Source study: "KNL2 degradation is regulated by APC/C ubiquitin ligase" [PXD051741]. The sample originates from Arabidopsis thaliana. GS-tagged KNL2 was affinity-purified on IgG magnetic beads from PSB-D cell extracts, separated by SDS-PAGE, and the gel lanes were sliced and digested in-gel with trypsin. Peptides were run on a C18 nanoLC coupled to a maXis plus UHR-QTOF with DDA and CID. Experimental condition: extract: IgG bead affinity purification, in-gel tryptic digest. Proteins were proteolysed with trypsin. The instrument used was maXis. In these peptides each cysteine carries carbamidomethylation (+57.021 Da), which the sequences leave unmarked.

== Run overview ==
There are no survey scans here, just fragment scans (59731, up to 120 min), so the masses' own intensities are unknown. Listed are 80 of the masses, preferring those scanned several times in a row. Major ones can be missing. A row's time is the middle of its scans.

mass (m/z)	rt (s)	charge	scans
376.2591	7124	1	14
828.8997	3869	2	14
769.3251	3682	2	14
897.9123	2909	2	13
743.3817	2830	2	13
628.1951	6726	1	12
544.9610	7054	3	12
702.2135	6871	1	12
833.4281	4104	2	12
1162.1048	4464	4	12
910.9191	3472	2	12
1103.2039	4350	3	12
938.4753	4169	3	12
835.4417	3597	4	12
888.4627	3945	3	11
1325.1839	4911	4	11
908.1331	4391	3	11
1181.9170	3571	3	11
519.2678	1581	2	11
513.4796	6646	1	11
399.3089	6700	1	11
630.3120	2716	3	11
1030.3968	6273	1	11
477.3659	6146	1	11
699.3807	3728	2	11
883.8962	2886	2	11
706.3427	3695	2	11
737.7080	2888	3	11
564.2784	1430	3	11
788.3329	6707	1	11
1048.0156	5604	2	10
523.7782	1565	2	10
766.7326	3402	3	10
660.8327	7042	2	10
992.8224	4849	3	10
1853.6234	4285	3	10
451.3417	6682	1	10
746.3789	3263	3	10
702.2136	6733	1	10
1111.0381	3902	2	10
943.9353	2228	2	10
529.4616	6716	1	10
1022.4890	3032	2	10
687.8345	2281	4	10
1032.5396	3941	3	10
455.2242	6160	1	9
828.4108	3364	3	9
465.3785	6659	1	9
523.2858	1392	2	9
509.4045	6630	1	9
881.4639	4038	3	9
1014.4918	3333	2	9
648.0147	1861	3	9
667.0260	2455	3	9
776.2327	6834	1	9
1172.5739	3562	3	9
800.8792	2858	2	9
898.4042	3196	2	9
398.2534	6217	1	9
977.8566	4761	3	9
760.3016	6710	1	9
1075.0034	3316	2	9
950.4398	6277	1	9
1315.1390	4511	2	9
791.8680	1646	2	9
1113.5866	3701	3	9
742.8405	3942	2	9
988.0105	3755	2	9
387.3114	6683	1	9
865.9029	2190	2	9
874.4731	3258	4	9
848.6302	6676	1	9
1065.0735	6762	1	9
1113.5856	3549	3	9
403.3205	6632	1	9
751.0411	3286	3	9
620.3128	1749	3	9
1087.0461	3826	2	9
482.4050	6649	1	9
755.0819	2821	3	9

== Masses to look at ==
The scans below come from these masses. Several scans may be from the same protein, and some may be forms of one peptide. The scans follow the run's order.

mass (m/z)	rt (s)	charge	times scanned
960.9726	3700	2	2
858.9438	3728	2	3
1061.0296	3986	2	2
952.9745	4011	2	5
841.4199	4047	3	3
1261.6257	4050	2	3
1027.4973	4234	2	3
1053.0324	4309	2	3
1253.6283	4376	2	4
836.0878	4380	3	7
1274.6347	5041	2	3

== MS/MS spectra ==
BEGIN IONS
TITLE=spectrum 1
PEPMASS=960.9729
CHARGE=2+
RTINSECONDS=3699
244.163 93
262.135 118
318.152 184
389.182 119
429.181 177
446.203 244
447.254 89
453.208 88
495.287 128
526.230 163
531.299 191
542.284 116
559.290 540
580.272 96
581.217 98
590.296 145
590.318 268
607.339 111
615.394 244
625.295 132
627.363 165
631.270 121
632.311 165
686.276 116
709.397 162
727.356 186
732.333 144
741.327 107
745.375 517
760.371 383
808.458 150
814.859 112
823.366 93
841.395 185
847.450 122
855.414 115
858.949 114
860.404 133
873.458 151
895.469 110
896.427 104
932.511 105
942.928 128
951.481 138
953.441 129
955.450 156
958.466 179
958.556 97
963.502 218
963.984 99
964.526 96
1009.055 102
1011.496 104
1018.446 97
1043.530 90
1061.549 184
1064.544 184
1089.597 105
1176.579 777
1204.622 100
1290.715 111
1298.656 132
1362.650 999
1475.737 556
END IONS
Identified fragments: 262.135 = y2+, 318.152 = b3+, 429.181 = b4-NH3+, 446.203 = b4+, 531.299 = a5+, 559.290 = b5+, 580.272 = y11-NH3++, 590.318 = y5+, 727.356 = b6-H2O+, 745.375 = b6+, 847.450 = y8+, 858.949 = y15++, 860.404 = b7+, 895.469 = b8-CH4SO+, 1043.530 = y10-H2O+, 1061.549 = y10+, 1176.579 = y11+, 1362.650 = y12+, 1475.737 = y13+
Peptide: GM[Oxidation]IQLWDVDSGLSQLDK
Certainty: near certain, 99%
Protein: 26S proteasome non-ATPase regulatory subunit 2 homolog A (RPN1A, Q9SIV2)

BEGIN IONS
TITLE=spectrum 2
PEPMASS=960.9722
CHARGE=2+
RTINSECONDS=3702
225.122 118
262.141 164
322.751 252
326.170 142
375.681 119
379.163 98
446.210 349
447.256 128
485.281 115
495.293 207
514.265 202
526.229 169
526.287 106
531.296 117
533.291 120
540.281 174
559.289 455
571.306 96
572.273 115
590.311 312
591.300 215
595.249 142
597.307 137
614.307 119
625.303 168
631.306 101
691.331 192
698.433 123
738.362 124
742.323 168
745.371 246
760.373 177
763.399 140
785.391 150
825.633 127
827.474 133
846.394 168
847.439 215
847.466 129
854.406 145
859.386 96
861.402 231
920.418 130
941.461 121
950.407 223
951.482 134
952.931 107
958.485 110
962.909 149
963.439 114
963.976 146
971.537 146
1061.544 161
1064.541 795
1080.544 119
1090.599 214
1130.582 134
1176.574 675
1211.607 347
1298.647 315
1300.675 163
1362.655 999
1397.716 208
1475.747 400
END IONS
The same precursor as scan 1 and at about the same time. The peaks in common include scan 1's b6+, y2+, y5+, y8+, y10+, y11+, y12+ and y13+.
Identified fragments: 262.141 = y2+, 446.210 = b4+, 485.281 = y4-H2O+, 495.293 = b5-CH4SO+, 514.265 = LWDV internal, 531.296 = a5+, 559.289 = b5+, 590.311 = y5+, 738.362 = y13++, 745.371 = b6+, 847.439 = y8+, 941.461 = b8-H2O+, 1061.544 = y10+, 1176.574 = y11+, 1362.655 = y12+, 1475.747 = y13+
Peptide: GM[Oxidation]IQLWDVDSGLSQLDK
Certainty: very likely, 90%
Protein: 26S proteasome non-ATPase regulatory subunit 2 homolog A (RPN1A, Q9SIV2)

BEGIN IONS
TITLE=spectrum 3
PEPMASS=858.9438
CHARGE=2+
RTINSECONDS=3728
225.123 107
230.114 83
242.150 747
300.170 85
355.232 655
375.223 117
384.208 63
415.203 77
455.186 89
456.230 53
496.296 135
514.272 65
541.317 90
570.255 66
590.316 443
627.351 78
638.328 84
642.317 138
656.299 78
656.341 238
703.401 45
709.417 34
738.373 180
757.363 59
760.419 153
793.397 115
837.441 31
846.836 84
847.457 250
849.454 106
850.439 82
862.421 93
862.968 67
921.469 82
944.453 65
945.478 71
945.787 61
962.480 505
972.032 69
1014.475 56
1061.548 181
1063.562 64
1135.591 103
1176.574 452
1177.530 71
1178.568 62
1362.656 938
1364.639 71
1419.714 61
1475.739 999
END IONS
Against scan 2, the neutral mass is about 204.06 Da lighter. The peaks in common include that scan's y5+, y8+, y10+, y11+, y12+, y13+ and y13++. Moved by the same mass: scan 2's b4+ to 242.150 (b2+ here), b5+ to 355.232 (b3+ here), b6+ to 541.317 (b4+ here).
Identified fragments: 225.123 = b2-NH3+, 242.150 = b2+, 300.170 = LW internal, 355.232 = b3+, 375.223 = y3+, 541.317 = b4+, 590.316 = y5+, 638.328 = b5-H2O+, 656.341 = b5+, 703.401 = y6+, 738.373 = y13++, 760.419 = y7+, 793.397 = y14-H2O++, 847.457 = y8+, 850.439 = p-NH3++, 962.480 = y9+, 1061.548 = y10+, 1176.574 = y11+, 1362.656 = y12+, 1475.739 = y13+
Peptide: IQLWDVDSGLSQLDK
Certainty: near certain, 99%
Protein: 26S proteasome non-ATPase regulatory subunit 2 homolog A (RPN1A, Q9SIV2)

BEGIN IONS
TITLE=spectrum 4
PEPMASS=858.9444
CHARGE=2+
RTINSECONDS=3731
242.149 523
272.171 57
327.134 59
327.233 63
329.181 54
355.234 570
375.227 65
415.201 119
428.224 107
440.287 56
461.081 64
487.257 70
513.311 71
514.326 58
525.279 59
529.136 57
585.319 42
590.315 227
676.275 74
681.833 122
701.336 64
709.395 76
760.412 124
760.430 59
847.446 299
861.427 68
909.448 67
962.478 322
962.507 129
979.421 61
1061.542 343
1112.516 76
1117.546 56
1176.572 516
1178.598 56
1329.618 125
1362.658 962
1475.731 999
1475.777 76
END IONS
Same precursor as scan 3 and at about the same time. Recurring here: that scan's y5+, y7+, y8+, y9+, y10+, y11+, y12+ and y13+.
Identified fragments: 242.149 = b2+, 327.233 = a3+, 329.181 = LSQ internal, 355.234 = b3+, 375.227 = y3+, 590.315 = y5+, 681.833 = y12++, 760.412 = y7+, 847.446 = y8+, 962.478 = y9+, 1061.542 = y10+, 1176.572 = y11+, 1362.658 = y12+, 1475.731 = y13+
Peptide: IQLWDVDSGLSQLDK
Certainty: near certain, 99%
Protein: 26S proteasome non-ATPase regulatory subunit 2 homolog A (RPN1A, Q9SIV2)

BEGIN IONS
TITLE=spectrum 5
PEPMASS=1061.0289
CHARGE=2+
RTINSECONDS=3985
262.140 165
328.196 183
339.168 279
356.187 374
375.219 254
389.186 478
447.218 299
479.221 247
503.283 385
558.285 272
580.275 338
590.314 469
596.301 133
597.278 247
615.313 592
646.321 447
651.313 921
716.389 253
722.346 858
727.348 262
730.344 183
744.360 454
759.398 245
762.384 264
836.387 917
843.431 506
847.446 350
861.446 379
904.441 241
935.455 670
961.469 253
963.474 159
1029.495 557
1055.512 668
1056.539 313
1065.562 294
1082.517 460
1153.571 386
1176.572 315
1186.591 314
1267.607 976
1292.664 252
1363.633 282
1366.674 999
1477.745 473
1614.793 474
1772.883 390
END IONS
Compared with scan 1, the neutral mass is about 200.11 Da heavier. Shared peaks include scan 1's y2+, y5+, y8+ and y11+. Shifted by that mass: scan 1's b4+ to 646.321 (b6+ here), b5+ to 759.398 (b7+ here).
Identified fragments: 262.140 = y2+, 375.219 = y3+, 503.283 = y4+, 580.275 = y11-NH3++, 590.314 = y5+, 646.321 = b6+, 759.398 = b7+, 847.446 = y8+, 1176.572 = y11+
Peptide: SLGM[Oxidation]IQLWDVDSGLSQLDK
Certainty: very likely, 90%
Protein: 26S proteasome non-ATPase regulatory subunit 2 homolog A (RPN1A, Q9SIV2)

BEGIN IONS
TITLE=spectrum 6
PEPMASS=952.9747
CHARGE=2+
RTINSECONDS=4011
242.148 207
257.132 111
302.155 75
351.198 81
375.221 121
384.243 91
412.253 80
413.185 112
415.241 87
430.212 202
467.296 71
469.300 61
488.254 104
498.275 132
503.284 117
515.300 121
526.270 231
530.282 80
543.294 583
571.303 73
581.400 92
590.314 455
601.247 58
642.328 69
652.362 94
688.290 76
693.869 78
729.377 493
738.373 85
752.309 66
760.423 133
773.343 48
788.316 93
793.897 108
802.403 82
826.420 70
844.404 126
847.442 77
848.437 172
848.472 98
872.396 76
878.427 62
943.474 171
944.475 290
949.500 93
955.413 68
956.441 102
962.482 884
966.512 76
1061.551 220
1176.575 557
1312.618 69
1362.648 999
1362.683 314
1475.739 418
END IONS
Relative to scan 2, the neutral mass is about 16.00 Da lighter. Shared peaks include that scan's y5+, y10+, y11+, y12+, y13+ and y13++. Moved by the same mass: that scan's b4+ to 430.212, b5+ to 543.294, b6+ to 729.377.
Identified fragments: 242.148 = IQ internal, 302.155 = b3+, 375.221 = y3+, 413.185 = b4-NH3+, 430.212 = b4+, 503.284 = y4+, 515.300 = a5+, 526.270 = b5-NH3+, 543.294 = b5+, 590.314 = y5+, 729.377 = b6+, 738.373 = y13++, 760.423 = y7+, 793.897 = y14-NH3++, 802.403 = y14++, 844.404 = b7+, 943.474 = b8+, 962.482 = y9+, 1061.551 = y10+, 1176.575 = y11+, 1362.648 = y12+, 1475.739 = y13+
Peptide: GMIQLWDVDSGLSQLDK
Certainty: near certain, 99%
Protein: 26S proteasome non-ATPase regulatory subunit 2 homolog A (RPN1A, Q9SIV2)

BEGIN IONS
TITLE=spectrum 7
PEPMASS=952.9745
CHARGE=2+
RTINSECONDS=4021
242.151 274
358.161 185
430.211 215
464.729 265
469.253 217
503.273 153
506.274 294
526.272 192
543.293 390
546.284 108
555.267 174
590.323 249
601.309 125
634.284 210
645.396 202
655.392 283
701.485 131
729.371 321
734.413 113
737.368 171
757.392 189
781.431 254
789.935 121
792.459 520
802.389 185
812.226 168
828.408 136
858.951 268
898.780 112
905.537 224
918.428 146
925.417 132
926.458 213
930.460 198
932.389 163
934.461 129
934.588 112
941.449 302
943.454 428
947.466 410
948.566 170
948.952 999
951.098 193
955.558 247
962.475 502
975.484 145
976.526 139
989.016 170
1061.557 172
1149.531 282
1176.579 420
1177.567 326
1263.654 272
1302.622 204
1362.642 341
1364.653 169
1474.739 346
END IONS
The same precursor as scan 6 and at about the same time. Recurring here: that scan's b8+, y4+, y5+, y9+, y10+, y11+, y12+ and y14++.
Identified fragments: 430.211 = b4+, 503.273 = y4+, 526.272 = b5-NH3+, 543.293 = b5+, 590.323 = y5+, 729.371 = b6+, 802.389 = y14++, 858.951 = y15++, 926.458 = b8-NH3+, 943.454 = b8+, 962.475 = y9+, 1061.557 = y10+, 1176.579 = y11+, 1362.642 = y12+
Peptide: GMIQLWDVDSGLSQLDK
Certainty: near certain, 99%
Protein: 26S proteasome non-ATPase regulatory subunit 2 homolog A (RPN1A, Q9SIV2)

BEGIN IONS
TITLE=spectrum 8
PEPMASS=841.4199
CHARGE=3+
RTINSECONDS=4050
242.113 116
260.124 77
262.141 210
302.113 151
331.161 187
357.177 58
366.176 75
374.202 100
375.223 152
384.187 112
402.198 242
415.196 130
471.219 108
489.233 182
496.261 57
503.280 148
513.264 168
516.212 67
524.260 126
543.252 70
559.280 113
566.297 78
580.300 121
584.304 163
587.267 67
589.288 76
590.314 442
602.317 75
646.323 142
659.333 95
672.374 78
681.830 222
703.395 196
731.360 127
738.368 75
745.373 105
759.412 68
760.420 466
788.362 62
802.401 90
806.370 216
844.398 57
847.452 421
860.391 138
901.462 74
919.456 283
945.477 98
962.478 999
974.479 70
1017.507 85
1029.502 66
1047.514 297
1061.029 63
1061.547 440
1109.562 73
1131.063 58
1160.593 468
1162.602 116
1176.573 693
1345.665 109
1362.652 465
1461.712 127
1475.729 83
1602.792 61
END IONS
Relative to scan 5, this peptide measures about 401.19 Da heavier. Recurring here: scan 5's y2+, y3+, y4+, y5+, y8+ and y11+. Moved by the same mass: that scan's b6+ to 1047.514 (b11+ here), b7+ to 1160.593 (b12+ here).
Identified fragments: 242.113 = b3-H2O+, 260.124 = b3+, 262.141 = y2+, 302.113 = WD internal, 331.161 = b4+, 357.177 = QLD internal, 374.202 = a5+, 375.223 = y3+, 384.187 = b5-H2O+, 402.198 = b5+, 415.196 = LWD internal, 471.219 = b6-H2O+, 489.233 = b6+, 503.280 = y4+, 516.212 = WDVD internal, 543.252 = QLWD internal, 584.304 = b7-H2O+, 590.314 = y5+, 602.317 = b7+, 659.333 = b8+, 681.830 = y12++, 703.395 = y6+, 738.368 = y13++, 760.420 = y7+, 788.362 = b9-H2O+, 802.401 = y14++, 806.370 = b9+, 847.452 = y8+, 919.456 = b10+, 962.478 = y9+, 1017.507 = y18++, 1029.502 = b11-H2O+, 1047.514 = b11+, 1061.029 = y19++, 1061.547 = y10+, 1160.593 = b12+, 1176.573 = y11+, 1362.652 = y12+, 1461.712 = b14+, 1475.729 = y13+
Peptide: TSAAASLGM[Oxidation]IQLWDVDSGLSQLDK
Certainty: near certain, 99%
Protein: 26S proteasome non-ATPase regulatory subunit 2 homolog A (RPN1A, Q9SIV2)

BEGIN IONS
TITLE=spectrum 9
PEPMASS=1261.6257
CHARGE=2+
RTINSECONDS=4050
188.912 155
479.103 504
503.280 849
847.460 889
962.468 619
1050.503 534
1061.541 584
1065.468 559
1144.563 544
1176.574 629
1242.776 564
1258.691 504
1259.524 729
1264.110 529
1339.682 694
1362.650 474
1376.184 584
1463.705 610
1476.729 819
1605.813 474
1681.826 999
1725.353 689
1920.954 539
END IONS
The same neutral mass as scan 8, in a different charge state and at about the same time. Shared peaks include that scan's y4+, y8+, y9+, y10+, y11+ and y12+.
Identified fragments: 503.280 = y4+, 847.460 = y8+, 962.468 = y9+, 1061.541 = y10+, 1176.574 = y11+, 1362.650 = y12+, 1920.954 = y17+
Peptide: TSAAASLGM[Oxidation]IQLWDVDSGLSQLDK
Certainty: very likely, 90%
Protein: 26S proteasome non-ATPase regulatory subunit 2 homolog A (RPN1A, Q9SIV2)

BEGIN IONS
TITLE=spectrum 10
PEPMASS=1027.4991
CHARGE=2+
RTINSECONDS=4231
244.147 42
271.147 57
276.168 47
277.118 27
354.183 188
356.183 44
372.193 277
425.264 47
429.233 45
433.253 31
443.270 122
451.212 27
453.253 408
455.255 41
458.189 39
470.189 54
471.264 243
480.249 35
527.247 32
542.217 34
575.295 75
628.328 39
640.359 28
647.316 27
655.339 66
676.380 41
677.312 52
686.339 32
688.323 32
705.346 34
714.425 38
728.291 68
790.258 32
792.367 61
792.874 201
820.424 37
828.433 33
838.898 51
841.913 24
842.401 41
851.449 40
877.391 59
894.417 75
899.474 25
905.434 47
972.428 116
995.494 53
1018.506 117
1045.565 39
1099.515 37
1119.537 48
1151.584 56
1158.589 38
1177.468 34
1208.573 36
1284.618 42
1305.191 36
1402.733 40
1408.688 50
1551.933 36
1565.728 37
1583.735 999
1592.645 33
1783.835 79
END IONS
Identified fragments: 271.147 = b2+, 276.168 = y2-H2O+, 354.183 = b3-H2O+, 372.193 = b3+, 443.270 = a4+, 453.253 = b4-H2O+, 471.264 = b4+, 655.339 = b6+, 792.367 = y15++, 841.913 = y16++, 851.449 = y7+, 995.494 = y9+, 1018.506 = p-H2O++, 1284.618 = y12+, 1565.728 = y15-H2O+, 1583.735 = y15+, 1783.835 = y17+
Peptide: [Delta:H(2)C(2)]-LMTVPSDSTTGSSGNWLFK
Certainty: toss-up, 40%
Protein: 26S proteasome non-ATPase regulatory subunit 2 homolog A (RPN1A, Q9SIV2), if the peptide is right

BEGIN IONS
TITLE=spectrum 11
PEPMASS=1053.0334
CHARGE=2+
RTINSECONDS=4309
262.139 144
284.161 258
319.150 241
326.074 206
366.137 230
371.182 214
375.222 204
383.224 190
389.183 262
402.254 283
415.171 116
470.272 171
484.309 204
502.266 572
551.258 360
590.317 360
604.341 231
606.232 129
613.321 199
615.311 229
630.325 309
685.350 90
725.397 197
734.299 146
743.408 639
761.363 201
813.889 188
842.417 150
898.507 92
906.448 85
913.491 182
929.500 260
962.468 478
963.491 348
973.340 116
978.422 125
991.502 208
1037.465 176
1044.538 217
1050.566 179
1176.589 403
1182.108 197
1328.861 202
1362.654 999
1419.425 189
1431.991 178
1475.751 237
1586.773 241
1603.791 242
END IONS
Compared with scan 5, this peptide measures about 15.99 Da lighter. Shared peaks include scan 5's y2+, y3+, y5+ and y11+. Moved by the same mass: that scan's b6+ to 630.325, b7+ to 743.408.
Identified fragments: 262.139 = y2+, 371.182 = b4-H2O+, 375.222 = y3+, 389.183 = b4+, 502.266 = b5+, 590.317 = y5+, 630.325 = b6+, 725.397 = b7-H2O+, 743.408 = b7+, 929.500 = b8+, 962.468 = y9+, 1044.538 = b9+, 1176.589 = y11+, 1362.654 = y12+, 1475.751 = y13+, 1586.773 = y14-NH3+, 1603.791 = y14+
Peptide: SLGMIQLWDVDSGLSQLDK
Certainty: near certain, 99%
Protein: 26S proteasome non-ATPase regulatory subunit 2 homolog A (RPN1A, Q9SIV2)

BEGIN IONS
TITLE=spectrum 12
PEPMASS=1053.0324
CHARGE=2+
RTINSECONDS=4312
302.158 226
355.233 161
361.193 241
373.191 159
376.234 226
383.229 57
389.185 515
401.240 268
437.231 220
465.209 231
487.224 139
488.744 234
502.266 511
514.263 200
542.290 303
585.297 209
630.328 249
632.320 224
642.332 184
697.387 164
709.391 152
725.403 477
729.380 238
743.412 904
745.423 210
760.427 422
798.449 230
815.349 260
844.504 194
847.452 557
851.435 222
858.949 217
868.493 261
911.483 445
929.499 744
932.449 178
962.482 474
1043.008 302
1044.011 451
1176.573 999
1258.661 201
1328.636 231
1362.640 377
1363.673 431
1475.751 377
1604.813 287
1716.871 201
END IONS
Same precursor as scan 11 and at about the same time. The peaks in common include that scan's b5+, b6+, b7+, b8+, y9+, y11+, y12+ and y13+.
Identified fragments: 355.233 = IQL internal, 361.193 = a4+, 373.191 = MIQ internal, 389.185 = b4+, 502.266 = b5+, 514.263 = LWDV internal, 630.328 = b6+, 725.403 = b7-H2O+, 729.380 = y13-H2O++, 743.412 = b7+, 760.427 = y7+, 847.452 = y8+, 858.949 = y15++, 911.483 = b8-H2O+, 929.499 = b8+, 962.482 = y9+, 1044.011 = p-H2O++, 1176.573 = y11+, 1328.636 = b12-NH3+, 1362.640 = y12+, 1475.751 = y13+, 1716.871 = y15+
Peptide: SLGMIQLWDVDSGLSQLDK
Certainty: very likely, 90%
Protein: 26S proteasome non-ATPase regulatory subunit 2 homolog A (RPN1A, Q9SIV2)

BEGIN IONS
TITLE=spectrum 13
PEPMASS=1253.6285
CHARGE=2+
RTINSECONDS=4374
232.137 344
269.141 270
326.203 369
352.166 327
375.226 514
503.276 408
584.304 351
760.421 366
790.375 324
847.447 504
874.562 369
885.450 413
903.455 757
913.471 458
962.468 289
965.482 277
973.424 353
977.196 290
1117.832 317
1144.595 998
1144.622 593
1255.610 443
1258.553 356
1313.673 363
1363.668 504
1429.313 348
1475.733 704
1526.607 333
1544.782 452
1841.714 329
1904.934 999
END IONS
Relative to scan 9, the neutral mass is about 15.99 Da lighter. Recurring here: scan 9's y4+, y8+ and y9+. Moved by the same mass: scan 9's y17+ to 1904.934.
Identified fragments: 375.226 = y3+, 503.276 = y4+, 584.304 = b7-H2O+, 760.421 = y7+, 790.375 = b9+, 847.447 = y8+, 885.450 = b10-H2O+, 903.455 = b10+, 962.468 = y9+, 1144.595 = b12+, 1313.673 = b13-NH3+, 1475.733 = y13+, 1544.782 = b15+, 1904.934 = y17+
Peptide: TSAAASLGMIQLWDVDSGLSQLDK
Certainty: very likely, 90%
Protein: 26S proteasome non-ATPase regulatory subunit 2 homolog A (RPN1A, Q9SIV2)

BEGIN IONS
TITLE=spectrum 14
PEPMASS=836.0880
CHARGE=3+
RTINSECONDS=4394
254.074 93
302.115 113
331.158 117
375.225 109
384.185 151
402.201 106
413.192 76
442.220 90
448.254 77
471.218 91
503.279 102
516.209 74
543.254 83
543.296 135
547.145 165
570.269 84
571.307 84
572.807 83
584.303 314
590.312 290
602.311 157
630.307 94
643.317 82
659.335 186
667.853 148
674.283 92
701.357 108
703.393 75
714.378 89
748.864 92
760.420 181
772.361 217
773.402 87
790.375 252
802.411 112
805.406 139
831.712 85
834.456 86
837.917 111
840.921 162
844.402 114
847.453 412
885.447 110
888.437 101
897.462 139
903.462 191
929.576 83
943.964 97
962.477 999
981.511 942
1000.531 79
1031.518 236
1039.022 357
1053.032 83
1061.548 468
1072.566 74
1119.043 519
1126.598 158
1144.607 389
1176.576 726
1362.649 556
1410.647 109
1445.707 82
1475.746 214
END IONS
The same neutral mass as scan 13, in a different charge state and at about the same time. Shared peaks include that scan's b10+, b12+, y3+, y4+, y7+, y8+, y9+ and y13+.
Identified fragments: 302.115 = WD internal, 331.158 = b4+, 375.225 = y3+, 384.185 = b5-H2O+, 402.201 = b5+, 471.218 = b6-H2O+, 503.279 = y4+, 516.209 = WDVD internal, 543.254 = QLWD internal, 584.303 = b7-H2O+, 590.312 = y5+, 602.311 = b7+, 659.335 = b8+, 703.393 = y6+, 760.420 = y7+, 772.361 = b9-H2O+, 790.375 = b9+, 802.411 = y14++, 847.453 = y8+, 885.447 = b10-H2O+, 903.462 = b10+, 943.964 = y17-H2O++, 962.477 = y9+, 1031.518 = b11+, 1053.032 = y19++, 1061.548 = y10+, 1126.598 = b12-H2O+, 1144.607 = b12+, 1176.576 = y11+, 1362.649 = y12+, 1445.707 = b14+, 1475.746 = y13+
Peptide: TSAAASLGMIQLWDVDSGLSQLDK
Certainty: near certain, 99%
Protein: 26S proteasome non-ATPase regulatory subunit 2 homolog A (RPN1A, Q9SIV2)

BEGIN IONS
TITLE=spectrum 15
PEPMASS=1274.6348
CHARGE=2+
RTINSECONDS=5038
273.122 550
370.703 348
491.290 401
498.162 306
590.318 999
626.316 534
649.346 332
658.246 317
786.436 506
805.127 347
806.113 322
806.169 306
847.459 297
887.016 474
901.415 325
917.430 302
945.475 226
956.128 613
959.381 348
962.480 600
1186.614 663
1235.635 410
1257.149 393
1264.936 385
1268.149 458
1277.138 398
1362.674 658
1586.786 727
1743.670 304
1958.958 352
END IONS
Identified fragments: none
Peptide: none found

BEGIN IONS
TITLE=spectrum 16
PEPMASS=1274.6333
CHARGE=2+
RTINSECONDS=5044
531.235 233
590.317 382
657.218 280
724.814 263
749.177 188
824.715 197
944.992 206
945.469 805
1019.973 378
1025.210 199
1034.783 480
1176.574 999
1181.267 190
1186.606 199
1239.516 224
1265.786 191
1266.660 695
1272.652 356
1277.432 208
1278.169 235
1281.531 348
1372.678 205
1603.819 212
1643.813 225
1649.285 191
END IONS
Identified fragments: none
Peptide: no confident match

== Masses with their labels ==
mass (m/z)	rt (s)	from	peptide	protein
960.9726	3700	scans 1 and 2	GM[Oxidation]IQLWDVDSGLSQLDK	RPN1A
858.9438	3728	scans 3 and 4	IQLWDVDSGLSQLDK	RPN1A
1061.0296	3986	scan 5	SLGM[Oxidation]IQLWDVDSGLSQLDK	RPN1A
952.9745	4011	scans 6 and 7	GMIQLWDVDSGLSQLDK	RPN1A
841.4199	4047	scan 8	TSAAASLGM[Oxidation]IQLWDVDSGLSQLDK	RPN1A
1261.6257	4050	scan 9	TSAAASLGM[Oxidation]IQLWDVDSGLSQLDK	RPN1A
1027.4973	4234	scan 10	[Delta:H(2)C(2)]-LMTVPSDSTTGSSGNWLFK (only a guess)	RPN1A, if the peptide is right
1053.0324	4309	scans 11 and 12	SLGMIQLWDVDSGLSQLDK	RPN1A
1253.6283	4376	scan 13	TSAAASLGMIQLWDVDSGLSQLDK	RPN1A
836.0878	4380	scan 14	TSAAASLGMIQLWDVDSGLSQLDK	RPN1A
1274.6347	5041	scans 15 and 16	unknown	-

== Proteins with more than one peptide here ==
- Scans 1, 2, 3, 4, 5, 6, 7, 8, 9, 11, 12, 13 and 14: 4 peptides of 26S proteasome non-ATPase regulatory subunit 2 homolog A (RPN1A, Q9SIV2). These scans cover residues 413-436 of its 891 residues. Scan 10 may belong here too.